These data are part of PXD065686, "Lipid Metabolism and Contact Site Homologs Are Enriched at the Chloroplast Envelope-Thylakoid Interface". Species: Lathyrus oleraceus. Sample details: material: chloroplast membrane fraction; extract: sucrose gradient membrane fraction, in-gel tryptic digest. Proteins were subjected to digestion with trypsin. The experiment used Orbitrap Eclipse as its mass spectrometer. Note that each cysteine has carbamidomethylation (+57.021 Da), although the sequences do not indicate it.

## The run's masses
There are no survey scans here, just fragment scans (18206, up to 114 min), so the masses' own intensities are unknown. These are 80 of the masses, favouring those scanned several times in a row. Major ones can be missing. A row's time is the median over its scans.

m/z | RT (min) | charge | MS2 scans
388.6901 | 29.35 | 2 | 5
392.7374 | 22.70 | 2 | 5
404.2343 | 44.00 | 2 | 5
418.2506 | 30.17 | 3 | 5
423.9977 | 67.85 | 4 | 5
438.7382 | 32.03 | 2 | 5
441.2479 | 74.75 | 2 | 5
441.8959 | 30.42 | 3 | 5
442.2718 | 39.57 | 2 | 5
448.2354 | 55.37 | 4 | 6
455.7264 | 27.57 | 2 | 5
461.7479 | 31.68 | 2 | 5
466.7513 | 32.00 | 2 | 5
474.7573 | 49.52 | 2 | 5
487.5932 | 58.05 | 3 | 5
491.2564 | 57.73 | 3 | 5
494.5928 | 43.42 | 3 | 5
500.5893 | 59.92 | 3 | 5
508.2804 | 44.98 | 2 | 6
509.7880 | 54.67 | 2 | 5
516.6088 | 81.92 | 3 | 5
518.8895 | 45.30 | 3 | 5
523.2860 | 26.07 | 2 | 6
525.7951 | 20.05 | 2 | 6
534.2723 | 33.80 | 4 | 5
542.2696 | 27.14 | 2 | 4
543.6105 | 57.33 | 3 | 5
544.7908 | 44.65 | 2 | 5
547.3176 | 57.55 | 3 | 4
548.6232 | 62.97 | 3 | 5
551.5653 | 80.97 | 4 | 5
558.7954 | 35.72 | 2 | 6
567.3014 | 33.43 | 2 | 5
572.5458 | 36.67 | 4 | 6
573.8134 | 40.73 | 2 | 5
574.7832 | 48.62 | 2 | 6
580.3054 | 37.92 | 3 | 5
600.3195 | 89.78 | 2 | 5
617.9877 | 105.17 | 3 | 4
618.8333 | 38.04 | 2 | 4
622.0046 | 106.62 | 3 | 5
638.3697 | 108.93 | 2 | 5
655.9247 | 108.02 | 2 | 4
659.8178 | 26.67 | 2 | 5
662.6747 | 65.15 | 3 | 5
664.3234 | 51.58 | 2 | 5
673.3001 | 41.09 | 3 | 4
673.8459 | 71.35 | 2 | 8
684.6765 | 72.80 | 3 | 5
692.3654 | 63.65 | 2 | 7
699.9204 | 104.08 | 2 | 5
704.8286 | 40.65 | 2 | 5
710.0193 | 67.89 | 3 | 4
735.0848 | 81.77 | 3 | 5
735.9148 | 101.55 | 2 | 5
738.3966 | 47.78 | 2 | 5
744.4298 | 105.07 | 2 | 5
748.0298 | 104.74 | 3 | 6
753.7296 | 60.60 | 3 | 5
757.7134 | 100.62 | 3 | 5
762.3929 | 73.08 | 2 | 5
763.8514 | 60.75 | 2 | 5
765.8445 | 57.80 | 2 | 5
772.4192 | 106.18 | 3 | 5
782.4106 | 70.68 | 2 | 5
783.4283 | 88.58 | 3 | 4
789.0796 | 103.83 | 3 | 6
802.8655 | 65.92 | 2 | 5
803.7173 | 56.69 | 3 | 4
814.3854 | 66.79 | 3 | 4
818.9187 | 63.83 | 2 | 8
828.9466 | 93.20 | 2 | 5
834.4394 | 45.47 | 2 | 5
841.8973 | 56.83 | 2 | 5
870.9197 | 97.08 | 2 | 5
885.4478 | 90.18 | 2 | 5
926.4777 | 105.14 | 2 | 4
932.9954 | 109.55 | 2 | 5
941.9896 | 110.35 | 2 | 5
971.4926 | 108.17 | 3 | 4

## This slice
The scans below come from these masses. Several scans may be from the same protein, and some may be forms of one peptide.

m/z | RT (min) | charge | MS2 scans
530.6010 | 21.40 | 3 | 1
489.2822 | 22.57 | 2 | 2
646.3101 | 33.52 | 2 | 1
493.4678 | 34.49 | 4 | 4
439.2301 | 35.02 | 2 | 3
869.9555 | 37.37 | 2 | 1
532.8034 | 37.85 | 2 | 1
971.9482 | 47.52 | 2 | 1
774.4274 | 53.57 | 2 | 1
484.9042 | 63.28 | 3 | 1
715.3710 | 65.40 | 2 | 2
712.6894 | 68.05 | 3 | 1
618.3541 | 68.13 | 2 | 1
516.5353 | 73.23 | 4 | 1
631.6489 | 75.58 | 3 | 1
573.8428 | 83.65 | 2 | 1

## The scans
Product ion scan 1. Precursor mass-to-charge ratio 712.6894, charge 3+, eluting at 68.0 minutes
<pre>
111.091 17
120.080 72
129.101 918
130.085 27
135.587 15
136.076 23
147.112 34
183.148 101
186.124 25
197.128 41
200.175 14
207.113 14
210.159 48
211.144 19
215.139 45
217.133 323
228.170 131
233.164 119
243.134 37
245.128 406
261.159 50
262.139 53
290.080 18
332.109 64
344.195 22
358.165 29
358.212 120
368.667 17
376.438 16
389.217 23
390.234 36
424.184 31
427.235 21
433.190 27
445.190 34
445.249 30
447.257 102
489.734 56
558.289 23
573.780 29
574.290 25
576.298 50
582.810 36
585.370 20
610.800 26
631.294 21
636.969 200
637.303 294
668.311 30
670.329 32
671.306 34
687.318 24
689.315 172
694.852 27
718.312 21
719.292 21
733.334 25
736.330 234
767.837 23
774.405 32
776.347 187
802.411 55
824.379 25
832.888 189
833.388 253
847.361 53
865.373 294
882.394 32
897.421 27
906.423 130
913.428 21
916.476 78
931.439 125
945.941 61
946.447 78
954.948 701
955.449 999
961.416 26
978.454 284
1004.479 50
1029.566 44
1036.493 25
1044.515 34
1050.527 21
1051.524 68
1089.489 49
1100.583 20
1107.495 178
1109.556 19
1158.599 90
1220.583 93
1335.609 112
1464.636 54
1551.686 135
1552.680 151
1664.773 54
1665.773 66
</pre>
Fragment annotation:
y1 +K: 147.112
y2 +D: 262.139
y3 +K: 390.234
y4 +G: 447.257
y5 +E: 576.298
y6 +C: 736.330
y6^2: 368.667
y7 +E: 865.373
y7^2: 433.190
y8 +L: 978.454
y8^2: 489.734
y9 +E: 1107.495
y10 +L: 1220.583
y10^2: 610.800
y11 +D: 1335.609
y11^2: 668.311
y12 +E: 1464.636
y13 +S: 1551.686
y13^2: 776.347
y14 +I: 1664.773
y14^2: 832.888
y15^2 +F: 906.423
y16^2 +P: 954.948
y16^3: 636.969
y17^2 +V: 1004.479
b2 +KV: 228.170
b5 +PFI: 585.370
b8 +SED: 916.476
b9 +L: 1029.566
b10 +E: 1158.599
y1-H2O: 129.101
y1-NH3: 130.085
y5-H2O: 558.289
y6-H2O: 718.312
y6-NH3: 719.292
y7-H2O: 847.361
y7-H2O^2: 424.184
y8-NH3: 961.416
y9-H2O: 1089.489
y13-NH3^2: 767.837
y14-NH3^2: 824.379
y15-H2O^2: 897.421
y16-H2O^2: 945.941
y16-NH3^2: 946.447
b2-H2O: 210.159
b2-NH3: 211.144
a2: 200.175
GK internal: 186.124
VP internal: 197.128
LE-CO internal: 215.139
PF-CO internal: 217.133
FI-CO internal: 233.164
LE internal: 243.134
PF internal: 245.128
FI internal: 261.159
EC internal: 290.080
SED internal: 332.109
VPF internal: 344.195
PFI internal: 358.212
ISED internal: 445.190
PFISE internal: 574.290
PFISED internal: 689.315
imm F: 120.080
y16^3 13C: 637.303
y14^2 13C: 833.388
y16^2 13C: 955.449
y13 13C: 1552.680
y14 13C: 1665.773
Suggested sequence: KVPFISEDLELECEGKDK, 0.99
Source protein: Photosystem I reaction center subunit N, chloroplastic (KIW84_052037, A0A9D4WLL5)

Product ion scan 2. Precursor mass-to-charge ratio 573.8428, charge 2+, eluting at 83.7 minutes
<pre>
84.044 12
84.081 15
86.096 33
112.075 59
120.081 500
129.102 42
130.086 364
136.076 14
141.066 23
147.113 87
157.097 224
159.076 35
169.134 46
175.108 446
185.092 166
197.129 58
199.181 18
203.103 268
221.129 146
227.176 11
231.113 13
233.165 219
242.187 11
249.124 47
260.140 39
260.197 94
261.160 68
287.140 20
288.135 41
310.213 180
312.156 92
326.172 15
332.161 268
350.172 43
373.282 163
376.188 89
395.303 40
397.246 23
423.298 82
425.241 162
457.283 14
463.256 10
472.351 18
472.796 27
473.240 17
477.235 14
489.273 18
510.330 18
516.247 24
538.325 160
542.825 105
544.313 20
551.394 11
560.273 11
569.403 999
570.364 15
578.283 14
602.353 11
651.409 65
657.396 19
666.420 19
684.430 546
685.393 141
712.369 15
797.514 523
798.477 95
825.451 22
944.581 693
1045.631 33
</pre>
Fragment annotation:
y1 +K: 147.113
y2 +I: 260.197
y3 +L: 373.282
y4 +V: 472.351
y5 +P: 569.403
y6 +D: 684.430
y7 +L: 797.514
y8 +F: 944.581
y8^2: 472.796
y9 +T: 1045.631
b2 +TT: 203.103
b3 +F: 350.172
b4 +L: 463.256
b5 +D: 578.283
y1-H2O: 129.102
y1-NH3: 130.086
y2-H2O: 242.187
y6-H2O: 666.420
b2-H2O: 185.092
b3-H2O: 332.161
b5-H2O: 560.273
a2: 175.108
PV-CO internal: 169.134
PV internal: 197.129
LI-CO internal: 199.181
TF-CO internal: 221.129
LI internal: 227.176
TF-H2O internal: 231.113
FL-CO internal: 233.165
TF internal: 249.124
FL internal: 261.160
PVL internal: 310.213
DPV internal: 312.156
LDP internal: 326.172
FLD internal: 376.188
PVLI internal: 423.298
LDPV internal: 425.241
FLDP internal: 473.240
TFLD internal: 477.235
imm K-NH3: 84.081
imm L/I: 86.096
imm F: 120.081
Suggested sequence: TTFLDPVLIK, 0.99
Source protein: Germin-like protein (KIW84_045737, A0A9D4XNZ2)

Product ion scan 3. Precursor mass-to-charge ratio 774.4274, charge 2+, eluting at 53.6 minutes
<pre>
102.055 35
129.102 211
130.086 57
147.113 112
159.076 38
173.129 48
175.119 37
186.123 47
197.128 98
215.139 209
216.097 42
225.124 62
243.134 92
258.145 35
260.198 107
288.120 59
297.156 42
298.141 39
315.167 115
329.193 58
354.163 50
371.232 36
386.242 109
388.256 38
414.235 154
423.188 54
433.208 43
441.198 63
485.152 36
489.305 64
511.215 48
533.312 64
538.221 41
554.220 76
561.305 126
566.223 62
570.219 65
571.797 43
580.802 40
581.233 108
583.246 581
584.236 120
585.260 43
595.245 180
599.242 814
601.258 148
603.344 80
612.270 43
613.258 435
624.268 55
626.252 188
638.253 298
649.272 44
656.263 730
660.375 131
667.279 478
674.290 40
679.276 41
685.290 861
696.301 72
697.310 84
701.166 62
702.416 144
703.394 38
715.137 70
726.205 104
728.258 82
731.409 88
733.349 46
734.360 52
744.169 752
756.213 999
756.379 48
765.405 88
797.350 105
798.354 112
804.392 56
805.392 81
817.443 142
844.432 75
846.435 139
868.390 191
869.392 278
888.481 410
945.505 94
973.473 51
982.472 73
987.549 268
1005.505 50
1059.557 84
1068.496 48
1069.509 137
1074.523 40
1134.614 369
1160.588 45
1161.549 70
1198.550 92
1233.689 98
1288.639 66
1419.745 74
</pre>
Fragment annotation:
y1 +K: 147.113
y2 +L: 260.198
y3 +Q: 388.256
y4 +T: 489.305
y5 +N: 603.344
y6 +V: 702.416
y7 +D: 817.443
y8 +A: 888.481
y9 +V: 987.549
y10 +F: 1134.614
y11 +V: 1233.689
y13 +GE: 1419.745
b2 +KG: 186.123
b3 +E: 315.167
b4 +V: 414.235
b5 +F: 561.305
b6 +V: 660.375
b7 +A: 731.409
b8 +D: 846.435
b9 +V: 945.505
b10 +N: 1059.557
b11 +T: 1160.588
b11^2: 580.802
b12 +Q: 1288.639
y1-H2O: 129.102
y1-NH3: 130.086
y3-NH3: 371.232
b3-H2O: 297.156
b3-NH3: 298.141
b11-H2O^2: 571.797
a4: 386.242
a5: 533.312
GEVF internal: 433.208
imm E: 102.055
Suggested sequence: KGEVFVADVNTQLK, 0.99
Source protein: Mitochondrial porin (KIW84_011940, A0A9D5BGC6)

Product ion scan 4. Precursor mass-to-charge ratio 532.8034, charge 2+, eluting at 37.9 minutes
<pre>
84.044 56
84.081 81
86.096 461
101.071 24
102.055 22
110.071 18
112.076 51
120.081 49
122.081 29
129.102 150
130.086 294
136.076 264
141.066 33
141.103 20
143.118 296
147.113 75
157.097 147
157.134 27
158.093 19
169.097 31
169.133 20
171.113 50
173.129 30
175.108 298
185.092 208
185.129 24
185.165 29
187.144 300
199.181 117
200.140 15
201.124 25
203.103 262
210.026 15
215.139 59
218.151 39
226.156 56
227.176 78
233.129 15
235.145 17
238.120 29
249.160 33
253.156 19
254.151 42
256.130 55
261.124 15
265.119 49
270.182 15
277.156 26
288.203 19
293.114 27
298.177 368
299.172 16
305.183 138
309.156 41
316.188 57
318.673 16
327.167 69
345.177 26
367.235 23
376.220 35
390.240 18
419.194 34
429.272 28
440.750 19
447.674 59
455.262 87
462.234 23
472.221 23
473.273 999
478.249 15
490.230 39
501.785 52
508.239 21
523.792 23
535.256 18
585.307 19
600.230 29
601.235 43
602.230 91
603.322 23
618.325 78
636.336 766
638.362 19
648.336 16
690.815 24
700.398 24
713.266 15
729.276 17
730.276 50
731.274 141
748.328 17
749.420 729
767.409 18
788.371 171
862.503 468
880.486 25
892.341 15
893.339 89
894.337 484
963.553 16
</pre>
Fragment annotation:
y1 +K: 147.113
y2 +A: 218.151
y3 +S: 305.183
y4 +A: 376.220
y5 +P: 473.273
y6 +Y: 636.336
y6^2: 318.673
y7 +L: 749.420
y8 +I: 862.503
y9 +T: 963.553
b2 +TT: 203.103
b3 +I: 316.188
b4 +L: 429.272
y1-H2O: 129.102
y1-NH3: 130.086
y2-H2O: 200.140
y2-NH3: 201.124
y5-H2O: 455.262
y6-H2O: 618.325
b2-H2O: 185.092
b3-H2O: 298.177
a2: 175.108
PA-CO internal: 141.103
PA internal: 169.097
TI-CO internal: 187.144
IL-CO internal: 199.181
TI internal: 215.139
IL internal: 227.176
YP-CO internal: 233.129
PAS-H2O internal: 238.120
LY-CO internal: 249.160
PAS internal: 256.130
YP internal: 261.124
LY internal: 277.156
PASA internal: 327.167
ILY internal: 390.240
YPAS internal: 419.194
imm K-NH3: 84.081
imm L/I: 86.096
imm Y: 136.076
Suggested sequence: TTILYPASAK, 0.99
Source protein: Uroporphyrinogen-III synthase (KIW84_051512, A0A9D4WML3)

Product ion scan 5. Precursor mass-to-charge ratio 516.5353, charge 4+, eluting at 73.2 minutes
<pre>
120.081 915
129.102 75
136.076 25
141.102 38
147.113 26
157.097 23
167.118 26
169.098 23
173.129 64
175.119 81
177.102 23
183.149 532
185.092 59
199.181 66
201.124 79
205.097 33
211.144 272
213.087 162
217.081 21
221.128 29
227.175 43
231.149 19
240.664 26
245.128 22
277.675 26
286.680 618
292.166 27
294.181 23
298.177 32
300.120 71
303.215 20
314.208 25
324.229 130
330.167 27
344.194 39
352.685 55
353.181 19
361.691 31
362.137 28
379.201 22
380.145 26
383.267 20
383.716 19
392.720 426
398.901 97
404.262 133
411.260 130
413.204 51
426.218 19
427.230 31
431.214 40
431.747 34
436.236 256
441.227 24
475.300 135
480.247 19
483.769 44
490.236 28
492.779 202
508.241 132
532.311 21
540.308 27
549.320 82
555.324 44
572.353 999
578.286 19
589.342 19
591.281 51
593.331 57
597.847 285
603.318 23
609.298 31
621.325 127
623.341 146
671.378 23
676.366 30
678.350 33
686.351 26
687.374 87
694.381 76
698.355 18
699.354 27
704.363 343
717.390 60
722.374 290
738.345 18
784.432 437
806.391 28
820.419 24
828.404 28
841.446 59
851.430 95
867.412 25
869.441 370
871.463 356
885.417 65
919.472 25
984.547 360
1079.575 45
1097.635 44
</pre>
Fragment annotation:
y1 +R: 175.119
y2 +K: 303.215
y3 +T: 404.262
y4 +A: 475.300
y5 +P: 572.353
y5^2: 286.680
y6 +D: 687.374
y6^2: 344.194
y7 +P: 784.432
y7^2: 392.720
y8 +S: 871.463
y8^2: 436.236
y9 +L: 984.547
y9^2: 492.779
y10 +I: 1097.635
y10^2: 549.320
y11^2 +P: 597.847
y11^3: 398.901
y12^2 +F: 671.378
b2 +KY: 292.166
b3 +S: 379.201
b4 +E: 508.241
b5 +I: 621.325
b6 +T: 722.374
b6^2: 361.691
b7 +F: 869.441
b9 +PI: 1079.575
y5-NH3: 555.324
y5-H2O^2: 277.675
y7-H2O^2: 383.716
y8-H2O^2: 427.230
y9-H2O^2: 483.769
b4-H2O: 490.236
b5-H2O: 603.318
b6-H2O: 704.363
b6-H2O^2: 352.685
b6-NH3^2: 353.181
b7-H2O: 851.430
b7-H2O^2: 426.218
a4: 480.247
a5: 593.331
a6: 694.381
a7: 841.446
PA-CO internal: 141.102
SP-CO internal: 157.097
PA internal: 169.098
LS-CO internal: 173.129
PI-CO internal: 183.149
SP internal: 185.092
IL-CO internal: 199.181
LS internal: 201.124
PI internal: 211.144
PD internal: 213.087
SE internal: 217.081
IL internal: 227.175
FP internal: 245.128
LSP internal: 298.177
SPD internal: 300.120
ILS internal: 314.208
PIL internal: 324.229
SEI internal: 330.167
YSE-H2O internal: 362.137
YSE internal: 380.145
PILS internal: 411.260
LSPD internal: 413.204
SEIT internal: 431.214
PILSPD internal: 623.341
imm F: 120.081
imm Y: 136.076
Suggested sequence: KYSEITFPILSPDPATKR, 0.99
Source protein: Cytochrome f (petA, P00155)

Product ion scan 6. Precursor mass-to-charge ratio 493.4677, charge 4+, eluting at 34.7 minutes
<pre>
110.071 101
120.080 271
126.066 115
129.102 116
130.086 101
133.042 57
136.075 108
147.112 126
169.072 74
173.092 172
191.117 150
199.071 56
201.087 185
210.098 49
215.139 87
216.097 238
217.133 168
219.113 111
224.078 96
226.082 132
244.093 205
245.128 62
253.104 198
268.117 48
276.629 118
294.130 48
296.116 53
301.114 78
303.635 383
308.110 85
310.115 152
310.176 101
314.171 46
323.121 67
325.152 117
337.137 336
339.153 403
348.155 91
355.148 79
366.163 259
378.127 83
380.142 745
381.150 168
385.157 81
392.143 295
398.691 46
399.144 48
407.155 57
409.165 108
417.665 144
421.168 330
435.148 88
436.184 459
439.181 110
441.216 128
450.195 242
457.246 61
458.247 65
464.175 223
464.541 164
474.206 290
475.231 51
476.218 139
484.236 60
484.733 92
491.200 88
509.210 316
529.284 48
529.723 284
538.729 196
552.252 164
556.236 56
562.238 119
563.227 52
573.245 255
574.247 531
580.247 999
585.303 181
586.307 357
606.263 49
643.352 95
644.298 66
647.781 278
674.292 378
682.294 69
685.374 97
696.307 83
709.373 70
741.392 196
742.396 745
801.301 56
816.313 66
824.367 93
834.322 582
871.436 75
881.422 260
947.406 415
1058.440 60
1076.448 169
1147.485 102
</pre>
Fragment annotation:
y1 +K: 147.112
y3 +CE: 436.184
y4 +H: 573.245
y5 +T: 674.292
y6 +C: 834.322
y6^2: 417.665
y7 +L: 947.406
y7^2: 474.206
y8 +E: 1076.448
y8^2: 538.729
y9 +A: 1147.485
y9^2: 574.247
y10^2 +F: 647.781
y11^2 +P: 696.307
y11^3: 464.541
b5: 509.210
b6 +A: 580.247
b7^2 +P: 339.153
b8 +F: 824.367
y1-H2O: 129.102
y1-NH3: 130.086
y6-H2O: 816.313
y8-H2O: 1058.440
y8-H2O^2: 529.723
b5-H2O: 491.200
b6-H2O: 562.238
a6: 552.252
AE-CO internal: 173.092
FA-CO internal: 191.117
AE internal: 201.087
PF-CO internal: 217.133
FA internal: 219.113
PF internal: 245.128
HGD internal: 310.115
AEL internal: 314.171
FAE internal: 348.155
HGDA internal: 381.150
CTH internal: 399.144
imm H: 110.071
imm F: 120.080
imm C(cam): 133.042
Suggested sequence: AQHGDAPFAELCTHCEK, 0.99
Source protein: Carbonic anhydrase, chloroplastic (P17067)
Apparently also in the isolation window: NEGVGAFYK, 2+, precursor 492.74. Ions: b2 244.093, b3 301.114, y2 310.176, y3 457.246, y5 585.303, y7 741.392

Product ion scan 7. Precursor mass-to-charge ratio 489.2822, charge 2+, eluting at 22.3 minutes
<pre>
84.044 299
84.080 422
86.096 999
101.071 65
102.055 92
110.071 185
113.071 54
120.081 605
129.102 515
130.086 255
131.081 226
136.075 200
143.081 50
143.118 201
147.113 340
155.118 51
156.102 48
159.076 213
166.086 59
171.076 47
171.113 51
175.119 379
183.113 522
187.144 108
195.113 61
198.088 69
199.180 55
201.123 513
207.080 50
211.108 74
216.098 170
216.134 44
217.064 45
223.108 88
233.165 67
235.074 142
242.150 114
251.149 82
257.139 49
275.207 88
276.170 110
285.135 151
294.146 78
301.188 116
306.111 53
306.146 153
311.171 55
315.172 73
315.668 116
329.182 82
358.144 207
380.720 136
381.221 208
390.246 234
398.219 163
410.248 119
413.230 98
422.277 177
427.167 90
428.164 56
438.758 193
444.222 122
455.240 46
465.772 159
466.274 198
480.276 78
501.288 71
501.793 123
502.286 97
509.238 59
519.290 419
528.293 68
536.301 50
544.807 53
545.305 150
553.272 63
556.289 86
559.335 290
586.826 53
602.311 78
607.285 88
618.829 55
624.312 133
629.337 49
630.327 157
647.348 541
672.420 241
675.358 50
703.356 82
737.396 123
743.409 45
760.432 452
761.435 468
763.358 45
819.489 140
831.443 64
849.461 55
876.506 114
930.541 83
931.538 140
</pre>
Fragment annotation:
y1 +K: 147.113
y2 +K: 275.207
y3 +F: 422.277
y4 +H: 559.335
y5 +L: 672.420
y6 +F: 819.489
y6^2: 410.248
y7 +G: 876.506
y7^2: 438.758
b2 +TG: 159.076
b3 +F: 306.146
b5 +LH: 556.289
b6 +F: 703.356
b7 +K: 831.443
y1-H2O: 129.102
y1-NH3: 130.086
a2: 131.081
a5: 528.293
a6: 675.358
prec-H2O^2: 480.276
FLH internal: 398.219
HFK internal: 413.230
GFLH internal: 455.240
imm K-NH3: 84.080
imm L/I: 86.096
imm H: 110.071
imm F: 120.081
Suggested sequence: TGFLHFKK, 0.99
Source protein: Carbonic anhydrase, chloroplastic (P17067)
Apparently also in the isolation window: EVM(ox)SAGIIQESKR, 3+, precursor 488.59. Ions: y1 175.119, y3 390.246, y4 519.290, y5 647.348, y6 760.432, y8 930.541

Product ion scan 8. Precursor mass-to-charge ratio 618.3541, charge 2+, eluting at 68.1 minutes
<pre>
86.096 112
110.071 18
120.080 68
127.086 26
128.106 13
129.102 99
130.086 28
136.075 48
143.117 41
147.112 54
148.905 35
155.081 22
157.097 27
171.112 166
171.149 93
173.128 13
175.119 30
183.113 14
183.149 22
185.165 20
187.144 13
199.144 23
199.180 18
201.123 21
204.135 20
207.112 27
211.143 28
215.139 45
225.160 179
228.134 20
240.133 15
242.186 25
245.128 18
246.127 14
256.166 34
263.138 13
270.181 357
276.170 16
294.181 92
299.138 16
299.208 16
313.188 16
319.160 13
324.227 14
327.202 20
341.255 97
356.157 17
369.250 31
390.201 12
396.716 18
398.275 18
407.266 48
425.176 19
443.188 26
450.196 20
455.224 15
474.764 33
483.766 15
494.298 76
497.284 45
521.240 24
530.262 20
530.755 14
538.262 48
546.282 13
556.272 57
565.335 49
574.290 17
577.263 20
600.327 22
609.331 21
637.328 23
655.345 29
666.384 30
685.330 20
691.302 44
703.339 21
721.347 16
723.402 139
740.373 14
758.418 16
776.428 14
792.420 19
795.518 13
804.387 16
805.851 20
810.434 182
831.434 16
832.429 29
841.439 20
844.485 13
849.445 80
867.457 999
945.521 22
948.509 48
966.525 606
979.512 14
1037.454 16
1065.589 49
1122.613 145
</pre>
Fragment annotation:
y1 +K: 147.112
y2 +F: 294.181
y3 +I: 407.266
y4 +S: 494.298
y5 +A: 565.335
y6 +T: 666.384
y7 +G: 723.402
y8 +S: 810.434
y9 +G: 867.457
y10 +V: 966.525
y10^2: 483.766
y11 +V: 1065.589
y12 +G: 1122.613
b2 +IG: 171.112
b3 +V: 270.181
b4 +V: 369.250
y1-H2O: 129.102
y1-NH3: 130.086
y2-H2O: 276.170
y8-H2O: 792.420
y8-H2O^2: 396.716
y9-H2O: 849.445
y10-H2O: 948.509
y10-H2O^2: 474.764
a2: 143.117
a3: 242.186
a4: 341.255
GV internal: 157.097
VV-CO internal: 171.149
SI-CO internal: 173.128
SI-H2O internal: 183.113
VV internal: 199.144
SI internal: 201.123
GVV internal: 256.166
GVVG internal: 313.188
imm L/I: 86.096
imm F: 120.080
Suggested sequence: IGVVGSGTASIFK, 0.99
Source protein: Uroporphyrinogen-III synthase (KIW84_051512, A0A9D4WML3)

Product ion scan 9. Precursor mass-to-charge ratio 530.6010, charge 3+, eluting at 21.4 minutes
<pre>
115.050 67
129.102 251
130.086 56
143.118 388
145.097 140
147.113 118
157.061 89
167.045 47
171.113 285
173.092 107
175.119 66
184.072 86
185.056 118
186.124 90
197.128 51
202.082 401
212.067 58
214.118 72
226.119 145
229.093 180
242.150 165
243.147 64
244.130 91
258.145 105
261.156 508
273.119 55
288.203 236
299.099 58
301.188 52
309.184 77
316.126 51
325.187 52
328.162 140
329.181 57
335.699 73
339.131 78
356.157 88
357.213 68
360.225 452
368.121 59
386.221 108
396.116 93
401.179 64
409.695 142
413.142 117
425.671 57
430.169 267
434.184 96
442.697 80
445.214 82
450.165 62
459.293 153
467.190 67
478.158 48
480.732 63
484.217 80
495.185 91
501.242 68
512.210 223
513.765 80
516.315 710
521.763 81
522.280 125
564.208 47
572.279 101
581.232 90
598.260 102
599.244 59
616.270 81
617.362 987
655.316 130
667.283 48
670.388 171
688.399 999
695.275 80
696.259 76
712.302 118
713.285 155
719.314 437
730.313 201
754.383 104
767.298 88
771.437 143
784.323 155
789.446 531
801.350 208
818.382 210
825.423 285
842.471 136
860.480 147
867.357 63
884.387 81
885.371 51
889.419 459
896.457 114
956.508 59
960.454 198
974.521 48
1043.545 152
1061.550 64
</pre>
Fragment annotation:
y1 +K: 147.113
y2 +N: 261.156
y3 +V: 360.225
y4 +V: 459.293
y5 +G: 516.315
y6 +T: 617.362
y6^2: 309.184
y7 +A: 688.399
y8 +T: 789.446
y9 +A: 860.480
y10 +N: 974.521
y11 +S: 1061.550
b2 +SN: 202.082
b3 +N: 316.126
b4 +N: 430.169
b6 +VS: 616.270
b7 +N: 730.313
b8 +A: 801.350
y1-H2O: 129.102
y1-NH3: 130.086
y2-H2O: 243.147
y2-NH3: 244.130
y7-H2O: 670.388
y7-H2O^2: 335.699
y8-H2O: 771.437
y8-H2O^2: 386.221
y9-H2O: 842.471
y10-H2O: 956.508
y11-H2O: 1043.545
y11-H2O^2: 522.280
b2-H2O: 184.072
b2-NH3: 185.056
b3-NH3: 299.099
b4-NH3: 413.142
b5-NH3: 512.210
b6-H2O: 598.260
b6-NH3: 599.244
b7-H2O: 712.302
b7-NH3: 713.285
b8-NH3: 784.323
b9-H2O: 884.387
b9-NH3: 885.371
AT-CO internal: 145.097
AT internal: 173.092
NV-CO internal: 186.124
NV internal: 214.118
NN internal: 229.093
TGV internal: 258.145
SNA internal: 273.119
NNV internal: 328.162
ATGV internal: 329.181
TGVV internal: 357.213
Suggested sequence: SNNNVSNATATGVVNK, 0.99
Source protein: a variant or close relative of Cytochrome f (petA, P00155)

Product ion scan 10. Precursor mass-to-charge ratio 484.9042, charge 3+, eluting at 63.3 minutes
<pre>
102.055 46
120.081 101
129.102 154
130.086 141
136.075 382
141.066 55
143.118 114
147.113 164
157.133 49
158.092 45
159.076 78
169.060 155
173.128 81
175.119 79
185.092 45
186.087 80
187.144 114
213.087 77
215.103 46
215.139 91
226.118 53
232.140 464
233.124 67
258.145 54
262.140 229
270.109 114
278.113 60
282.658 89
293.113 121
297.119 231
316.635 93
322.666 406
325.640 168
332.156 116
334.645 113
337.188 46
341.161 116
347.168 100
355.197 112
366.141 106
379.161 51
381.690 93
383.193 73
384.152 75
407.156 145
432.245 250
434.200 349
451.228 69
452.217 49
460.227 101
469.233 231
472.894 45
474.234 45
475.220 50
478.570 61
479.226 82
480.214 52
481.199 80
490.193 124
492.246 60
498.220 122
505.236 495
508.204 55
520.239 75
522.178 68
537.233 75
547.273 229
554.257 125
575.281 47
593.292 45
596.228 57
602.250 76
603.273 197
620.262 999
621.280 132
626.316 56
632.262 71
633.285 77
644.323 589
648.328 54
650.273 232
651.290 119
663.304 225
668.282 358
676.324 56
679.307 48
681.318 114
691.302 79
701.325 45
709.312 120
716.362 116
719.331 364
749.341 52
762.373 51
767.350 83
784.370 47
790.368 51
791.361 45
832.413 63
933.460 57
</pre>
Fragment annotation:
y1 +R: 175.119
y2 +G: 232.140
y3 +D: 347.168
y4 +S: 434.200
y5 +A: 505.236
y6 +D: 620.262
y7 +V: 719.331
y8 +I: 832.413
y9 +T: 933.460
b3 +GGY: 278.113
b4 +E: 407.156
b5 +I: 520.239
y1-NH3: 158.092
y6-H2O: 602.250
y7-H2O: 701.325
b6-H2O: 603.273
b7-H2O: 716.362
a4: 379.161
a5: 492.246
prec-NH3^3: 479.226
imm E: 102.055
imm Y: 136.075
Suggested sequence: GGYEITIVDASDGR, 0.99
Source protein: a variant or close relative of Cytochrome f (petA, P00155)

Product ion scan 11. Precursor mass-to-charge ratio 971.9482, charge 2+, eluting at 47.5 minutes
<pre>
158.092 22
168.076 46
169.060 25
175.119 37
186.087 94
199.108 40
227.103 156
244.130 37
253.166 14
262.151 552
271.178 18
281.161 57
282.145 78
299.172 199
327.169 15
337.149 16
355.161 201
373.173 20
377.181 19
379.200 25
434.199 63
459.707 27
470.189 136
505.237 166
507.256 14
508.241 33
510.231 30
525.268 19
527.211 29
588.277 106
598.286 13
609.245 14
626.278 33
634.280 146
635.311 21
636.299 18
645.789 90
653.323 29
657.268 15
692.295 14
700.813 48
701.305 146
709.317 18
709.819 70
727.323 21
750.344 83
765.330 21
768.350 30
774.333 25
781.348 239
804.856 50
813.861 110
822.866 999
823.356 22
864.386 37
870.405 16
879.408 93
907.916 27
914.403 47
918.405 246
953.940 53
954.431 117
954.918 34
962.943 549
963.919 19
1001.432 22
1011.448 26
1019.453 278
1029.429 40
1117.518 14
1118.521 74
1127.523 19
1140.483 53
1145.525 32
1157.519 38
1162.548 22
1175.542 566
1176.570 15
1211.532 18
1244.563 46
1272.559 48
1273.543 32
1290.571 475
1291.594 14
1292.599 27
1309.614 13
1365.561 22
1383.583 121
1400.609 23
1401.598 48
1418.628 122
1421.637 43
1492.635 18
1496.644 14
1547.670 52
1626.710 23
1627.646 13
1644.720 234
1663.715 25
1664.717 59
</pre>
Fragment annotation:
y1 +R: 175.119
y2 +S: 262.151
y3 +D: 377.181
y4 +G: 434.199
y5 +A: 505.237
y6 +E: 634.280
y7 +F: 781.348
y8 +H: 918.405
y9 +T: 1019.453
y9^2: 510.231
y10 +V: 1118.521
y11 +G: 1175.542
y11^2: 588.277
y12 +N(deam): 1290.571
y12^2: 645.789
y13 +Q: 1418.628
y13^2: 709.819
y14 +E: 1547.670
y14^2: 774.333
y15 +P: 1644.720
y15^2: 822.866
y16^2 +L: 879.408
y17^2 +G: 907.916
b2 +QG: 186.087
b3 +L: 299.172
b5 +PE: 525.268
b6 +Q: 653.323
b7 +N(deam): 768.350
b11: 1162.548
b12 +F: 1309.614
y12-H2O: 1272.559
y12-NH3: 1273.543
y13-H2O: 1400.609
y13-NH3: 1401.598
y13-H2O^2: 700.813
y13-NH3^2: 701.305
y14-H2O^2: 765.330
y15-H2O: 1626.710
y15-H2O^2: 813.861
y16-H2O^2: 870.405
b2-H2O: 168.076
b2-NH3: 169.060
b3-H2O: 281.161
b3-NH3: 282.145
b4-NH3: 379.200
b5-H2O: 507.256
b5-NH3: 508.241
b6-H2O: 635.311
b6-NH3: 636.299
b7-H2O: 750.344
b11-NH3: 1145.525
b12-NH3: 1292.599
b13-NH3: 1421.637
b16-NH3: 1664.717
a2: 158.092
a3: 271.178
prec-H2O^2: 962.943
PE-CO internal: 199.108
PE internal: 227.103
PEQ-H2O internal: 337.149
PEQ internal: 355.161
N(deam)GVT internal: 373.173
PEQN(deam) internal: 470.189
PEQN(deam)G internal: 527.211
PEQN(deam)GV internal: 626.278
Suggested sequence: QGLPEQN(deam)GVTHFEAGDSR, 0.99
Source protein: Photosystem I reaction center subunit V, chloroplastic (KIW84_056487, A0A9D4WYF2)

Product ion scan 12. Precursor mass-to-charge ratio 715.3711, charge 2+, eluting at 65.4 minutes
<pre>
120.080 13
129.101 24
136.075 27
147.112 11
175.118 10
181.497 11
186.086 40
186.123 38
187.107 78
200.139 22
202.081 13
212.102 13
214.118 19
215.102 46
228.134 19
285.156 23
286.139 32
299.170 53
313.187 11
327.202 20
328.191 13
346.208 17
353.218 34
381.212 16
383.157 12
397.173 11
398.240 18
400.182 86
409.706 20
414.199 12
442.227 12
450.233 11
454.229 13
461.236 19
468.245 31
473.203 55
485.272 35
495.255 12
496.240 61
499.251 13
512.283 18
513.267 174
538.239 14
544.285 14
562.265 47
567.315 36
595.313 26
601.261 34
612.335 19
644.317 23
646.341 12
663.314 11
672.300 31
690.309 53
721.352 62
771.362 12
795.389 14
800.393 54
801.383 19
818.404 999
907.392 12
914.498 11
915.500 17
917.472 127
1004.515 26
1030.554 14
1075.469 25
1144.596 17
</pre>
Fragment annotation:
y1 +K: 147.112
y3 +QA: 346.208
y4 +D: 461.236
y6 +PY: 721.352
y7 +P: 818.404
y7^2: 409.706
y8 +V: 917.472
y9 +L: 1030.554
y10 +N: 1144.596
b2 +N(deam)V: 215.102
b3 +A: 286.139
b4 +N: 400.182
b5 +L: 513.267
b6 +V: 612.335
y1-H2O: 129.101
y2-H2O: 200.139
y7-H2O: 800.393
y7-NH3: 801.383
y8-H2O^2: 450.233
b4-NH3: 383.157
b5-H2O: 495.255
b5-NH3: 496.240
b6-NH3: 595.313
a2: 187.107
a5: 485.272
AN internal: 186.086
NL internal: 228.134
VAN internal: 285.156
ANL internal: 299.170
NLV internal: 327.202
VANL internal: 398.240
PPYD internal: 473.203
PPYDQ internal: 601.261
PPYDQA internal: 672.300
imm Y: 136.075
Suggested sequence: N(deam)VANLVPPYDQAK, 0.95
Source protein: Carbonic anhydrase, chloroplastic (P17067)

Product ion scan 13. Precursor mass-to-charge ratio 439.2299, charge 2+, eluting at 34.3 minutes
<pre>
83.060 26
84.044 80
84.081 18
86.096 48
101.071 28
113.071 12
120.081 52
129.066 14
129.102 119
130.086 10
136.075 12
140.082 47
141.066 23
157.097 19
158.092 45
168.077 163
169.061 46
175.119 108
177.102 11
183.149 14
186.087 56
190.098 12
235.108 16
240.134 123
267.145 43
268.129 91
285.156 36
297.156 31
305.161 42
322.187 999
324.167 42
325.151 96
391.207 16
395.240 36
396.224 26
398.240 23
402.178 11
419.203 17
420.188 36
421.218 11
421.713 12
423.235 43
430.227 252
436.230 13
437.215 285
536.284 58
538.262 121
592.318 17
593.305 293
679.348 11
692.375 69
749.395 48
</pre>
Fragment annotation:
y1 +R: 175.119
y2 +F: 322.187
y3 +N(deam): 437.215
y4 +V: 536.284
y5 +G: 593.305
y5^2: 297.156
y6 +V: 692.375
y7 +G: 749.395
b2 +QG: 186.087
b3 +V: 285.156
y2-NH3: 305.161
y3-H2O: 419.203
y3-NH3: 420.188
b2-H2O: 168.077
b2-NH3: 169.061
b3-H2O: 267.145
b3-NH3: 268.129
b4-H2O: 324.167
b4-NH3: 325.151
b5-H2O: 423.235
b6-H2O: 538.262
a1: 101.071
a2: 158.092
prec-H2O^2: 430.227
GV-CO internal: 129.102
GV internal: 157.097
imm Q-NH3: 84.044
imm F: 120.081
Suggested sequence: QGVGVN(deam)FR, 0.99
Source protein: Photosystem I reaction center subunit II, chloroplastic (KIW84_046436, A0A9D4XR09)

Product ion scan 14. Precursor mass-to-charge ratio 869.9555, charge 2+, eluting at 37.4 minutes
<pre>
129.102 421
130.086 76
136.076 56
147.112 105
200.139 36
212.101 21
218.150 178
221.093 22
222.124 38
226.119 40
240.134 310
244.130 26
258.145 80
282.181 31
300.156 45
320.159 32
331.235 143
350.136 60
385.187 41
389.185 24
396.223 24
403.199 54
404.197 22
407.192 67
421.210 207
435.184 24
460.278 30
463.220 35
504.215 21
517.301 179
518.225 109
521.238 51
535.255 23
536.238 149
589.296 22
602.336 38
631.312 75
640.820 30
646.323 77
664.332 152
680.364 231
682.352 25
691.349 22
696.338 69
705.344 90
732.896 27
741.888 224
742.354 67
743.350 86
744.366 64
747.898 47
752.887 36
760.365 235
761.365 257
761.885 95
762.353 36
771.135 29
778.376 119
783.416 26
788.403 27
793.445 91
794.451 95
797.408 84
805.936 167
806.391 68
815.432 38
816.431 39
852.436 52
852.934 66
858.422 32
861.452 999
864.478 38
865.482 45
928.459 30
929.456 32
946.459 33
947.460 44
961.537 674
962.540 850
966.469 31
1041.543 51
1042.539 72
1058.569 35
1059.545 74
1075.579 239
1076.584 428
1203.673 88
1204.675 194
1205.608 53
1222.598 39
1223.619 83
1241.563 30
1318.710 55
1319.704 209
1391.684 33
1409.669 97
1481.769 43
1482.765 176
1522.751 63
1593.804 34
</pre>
Fragment annotation:
y1 +K: 147.112
y2 +A: 218.150
y3 +L: 331.235
y4 +E: 460.278
y5 +G: 517.301
y6 +Y: 680.364
y7 +L: 793.445
y8 +A: 864.478
y9 +P: 961.537
y10 +N: 1075.579
y11 +K: 1203.673
y11^2: 602.336
y12 +D: 1318.710
y13 +Y: 1481.769
b2 +EK: 258.145
b3 +Y: 421.210
b4 +D: 536.238
b5 +K: 664.332
b6 +N: 778.376
b8 +PA: 946.459
b9 +L: 1059.545
b10 +Y: 1222.598
y1-H2O: 129.102
y1-NH3: 130.086
y2-H2O: 200.139
b2-H2O: 240.134
b3-H2O: 403.199
b4-H2O: 518.225
b5-H2O: 646.323
b6-H2O: 760.365
b8-H2O: 928.459
b9-H2O: 1041.543
b11-H2O^2: 631.312
b12-NH3^2: 696.338
prec-NH3^2: 861.452
NP internal: 212.101
YG internal: 221.093
DK internal: 244.130
PAL internal: 282.181
GEL internal: 300.156
YGE internal: 350.136
NPAL internal: 396.223
KYD internal: 407.192
LYGE internal: 463.220
YDKN internal: 521.238
imm Y: 136.076
b8-H2O 13C: 929.456
Suggested sequence: EKYDKNPALYGELAK, 0.99
Source protein: Carbonic anhydrase, chloroplastic (P17067)

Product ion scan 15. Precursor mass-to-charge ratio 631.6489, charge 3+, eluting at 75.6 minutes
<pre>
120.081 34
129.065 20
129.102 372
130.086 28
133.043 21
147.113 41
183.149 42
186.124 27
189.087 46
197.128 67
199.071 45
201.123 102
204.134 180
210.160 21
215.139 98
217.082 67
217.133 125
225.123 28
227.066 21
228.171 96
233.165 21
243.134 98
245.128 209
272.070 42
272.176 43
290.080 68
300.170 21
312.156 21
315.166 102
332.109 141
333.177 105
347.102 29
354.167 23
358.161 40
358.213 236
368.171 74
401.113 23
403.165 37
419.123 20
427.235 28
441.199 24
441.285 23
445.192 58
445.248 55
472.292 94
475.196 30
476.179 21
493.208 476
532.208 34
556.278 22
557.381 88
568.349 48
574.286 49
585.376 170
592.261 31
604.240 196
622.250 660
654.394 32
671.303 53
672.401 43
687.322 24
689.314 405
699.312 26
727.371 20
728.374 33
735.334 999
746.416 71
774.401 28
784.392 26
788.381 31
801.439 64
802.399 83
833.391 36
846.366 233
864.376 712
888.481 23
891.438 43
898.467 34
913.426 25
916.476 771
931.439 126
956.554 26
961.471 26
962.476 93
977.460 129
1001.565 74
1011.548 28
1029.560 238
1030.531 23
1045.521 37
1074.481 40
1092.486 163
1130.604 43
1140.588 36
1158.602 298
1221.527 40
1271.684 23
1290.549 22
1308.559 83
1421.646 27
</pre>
Relative to scan 1, this peptide measures about 243.12 Da lighter. The peaks in common include that scan's b2, b5, b8, b9, b10 and y1. Moved by the same mass: scan 1's y4 to 204.134 (y2 here), y5 to 333.177 (y3 here), y6 to 493.208 (y4 here), y7 to 622.250 (y5 here), y8 to 735.334 (y6 here).
Fragment annotation:
y1 +K: 147.113
y2 +G: 204.134
y3 +E: 333.177
y4 +C: 493.208
y5 +E: 622.250
y6 +L: 735.334
y6^2: 368.171
y7 +E: 864.376
y8 +L: 977.460
y9 +D: 1092.486
y10 +E: 1221.527
y11 +S: 1308.559
y12 +I: 1421.646
y14^2 +PF: 833.391
b2 +KV: 228.171
b4 +PF: 472.292
b5 +I: 585.376
b6 +S: 672.401
b8 +ED: 916.476
b9 +L: 1029.560
b10 +E: 1158.602
b11 +L: 1271.684
y1-H2O: 129.102
y1-NH3: 130.086
y2-H2O: 186.124
y3-H2O: 315.166
y4-H2O: 475.196
y4-NH3: 476.179
y5-H2O: 604.240
y7-H2O: 846.366
y9-H2O: 1074.481
y11-H2O: 1290.549
b2-H2O: 210.160
b5-NH3: 568.349
b6-H2O: 654.394
b8-H2O: 898.467
b9-H2O: 1011.548
b10-H2O: 1140.588
a5: 557.381
a8: 888.481
a9: 1001.565
a10: 1130.604
SE-CO internal: 189.087
VP internal: 197.128
SE-H2O internal: 199.071
IS internal: 201.123
LE-CO internal: 215.139
SE internal: 217.082
PF-CO internal: 217.133
LE-H2O internal: 225.123
LE internal: 243.134
PF internal: 245.128
EC-H2O internal: 272.070
EC internal: 290.080
SED internal: 332.109
CEG internal: 347.102
EDL internal: 358.161
PFI internal: 358.213
ECE-H2O internal: 401.113
LEC internal: 403.165
ECE internal: 419.123
ISED internal: 445.192
PFIS internal: 445.248
ELEC internal: 532.208
PFISE internal: 574.286
PFISED internal: 689.314
imm F: 120.081
imm C(cam): 133.043
Suggested sequence: KVPFISEDLELECEGK, 0.99
Source protein: Photosystem I reaction center subunit N, chloroplastic (KIW84_052037, A0A9D4WLL5)

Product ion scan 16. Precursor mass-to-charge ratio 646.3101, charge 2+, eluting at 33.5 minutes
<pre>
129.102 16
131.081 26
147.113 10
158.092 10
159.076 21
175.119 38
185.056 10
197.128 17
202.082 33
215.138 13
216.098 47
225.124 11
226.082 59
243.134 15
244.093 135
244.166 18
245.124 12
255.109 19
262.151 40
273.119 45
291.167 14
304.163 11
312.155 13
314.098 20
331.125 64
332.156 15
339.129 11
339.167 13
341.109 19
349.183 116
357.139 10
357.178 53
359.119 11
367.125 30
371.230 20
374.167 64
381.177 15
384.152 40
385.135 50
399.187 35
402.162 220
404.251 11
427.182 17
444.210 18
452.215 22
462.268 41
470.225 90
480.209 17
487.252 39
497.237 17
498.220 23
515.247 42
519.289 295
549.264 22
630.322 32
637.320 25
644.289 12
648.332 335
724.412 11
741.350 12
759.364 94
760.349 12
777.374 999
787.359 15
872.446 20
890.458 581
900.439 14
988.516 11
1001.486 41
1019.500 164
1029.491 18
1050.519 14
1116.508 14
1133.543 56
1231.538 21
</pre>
Fragment annotation:
y1 +R: 175.119
y2 +S: 262.151
y3 +S: 349.183
y4 +L: 462.268
y5 +G: 519.289
y6 +E: 648.332
y7 +E: 777.374
y8 +I: 890.458
y9 +E: 1019.500
y10 +N: 1133.543
b2 +AS: 159.076
b3 +N: 273.119
b4 +E: 402.162
b5 +I: 515.247
b6 +E: 644.289
y1-NH3: 158.092
y3-NH3: 332.156
y6-H2O: 630.322
y7-H2O: 759.364
y7-NH3: 760.349
y8-H2O: 872.446
y9-H2O: 1001.486
y10-NH3: 1116.508
b3-H2O: 255.109
b4-H2O: 384.152
b4-NH3: 385.135
b5-H2O: 497.237
b5-NH3: 498.220
a2: 131.081
a3: 245.124
a4: 374.167
a5: 487.252
SN internal: 202.082
EI-CO internal: 215.138
NE-CO internal: 216.098
EI-H2O internal: 225.124
NE-H2O internal: 226.082
EI internal: 243.134
NE internal: 244.093
SNE internal: 331.125
NEI-H2O internal: 339.167
NEI internal: 357.178
SNEI internal: 444.210
Suggested sequence: ASNEIEEGLSSR, 0.99
Source protein: Uroporphyrinogen-III synthase (KIW84_051512, A0A9D4WML3)

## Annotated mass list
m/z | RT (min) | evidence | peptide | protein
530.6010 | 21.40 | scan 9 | SNNNVSNATATGVVNK | a variant or close relative of petA
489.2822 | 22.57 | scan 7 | TGFLHFKK | Carbonic anhydrase, chloroplastic (P17067)
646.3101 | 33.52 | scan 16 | ASNEIEEGLSSR | Uroporphyrinogen-III synthase (A0A9D4WML3)
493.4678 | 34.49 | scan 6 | AQHGDAPFAELCTHCEK | Carbonic anhydrase, chloroplastic (P17067)
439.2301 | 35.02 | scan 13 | QGVGVN(deam)FR | Photosystem I reaction center subunit II, chloroplastic (A0A9D4XR09)
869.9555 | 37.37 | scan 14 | EKYDKNPALYGELAK | Carbonic anhydrase, chloroplastic (P17067)
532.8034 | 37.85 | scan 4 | TTILYPASAK | Uroporphyrinogen-III synthase (A0A9D4WML3)
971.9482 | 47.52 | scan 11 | QGLPEQN(deam)GVTHFEAGDSR | Photosystem I reaction center subunit V, chloroplastic (A0A9D4WYF2)
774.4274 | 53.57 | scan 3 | KGEVFVADVNTQLK | Mitochondrial porin (A0A9D5BGC6)
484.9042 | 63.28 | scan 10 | GGYEITIVDASDGR | a variant or close relative of petA
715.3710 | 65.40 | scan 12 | N(deam)VANLVPPYDQAK | Carbonic anhydrase, chloroplastic (P17067)
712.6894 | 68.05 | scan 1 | KVPFISEDLELECEGKDK | Photosystem I reaction center subunit N, chloroplastic (A0A9D4WLL5)
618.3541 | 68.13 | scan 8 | IGVVGSGTASIFK | Uroporphyrinogen-III synthase (A0A9D4WML3)
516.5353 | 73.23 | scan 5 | KYSEITFPILSPDPATKR | petA
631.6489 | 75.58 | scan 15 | KVPFISEDLELECEGK | Photosystem I reaction center subunit N, chloroplastic (A0A9D4WLL5)
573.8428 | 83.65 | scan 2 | TTFLDPVLIK | Germin-like protein (A0A9D4XNZ2)

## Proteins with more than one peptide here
- Scans 1 and 15: 2 peptides of Photosystem I reaction center subunit N, chloroplastic (KIW84_052037, A0A9D4WLL5). These scans cover residues 142-159 of its 170 residues.
- Scans 4, 8 and 16: 3 peptides of Uroporphyrinogen-III synthase (KIW84_051512, A0A9D4WML3). These scans cover residues 134-146 and 181-202 of its 417 residues.
- Scans 5, 9 and 10: 3 peptides of Cytochrome f (petA, P00155) or of its close relatives.
- Scans 6, 7, 12 and 14: 4 peptides of Carbonic anhydrase, chloroplastic (P17067). These scans cover residues 126-148, 182-194 and 258-274 of its 328 residues.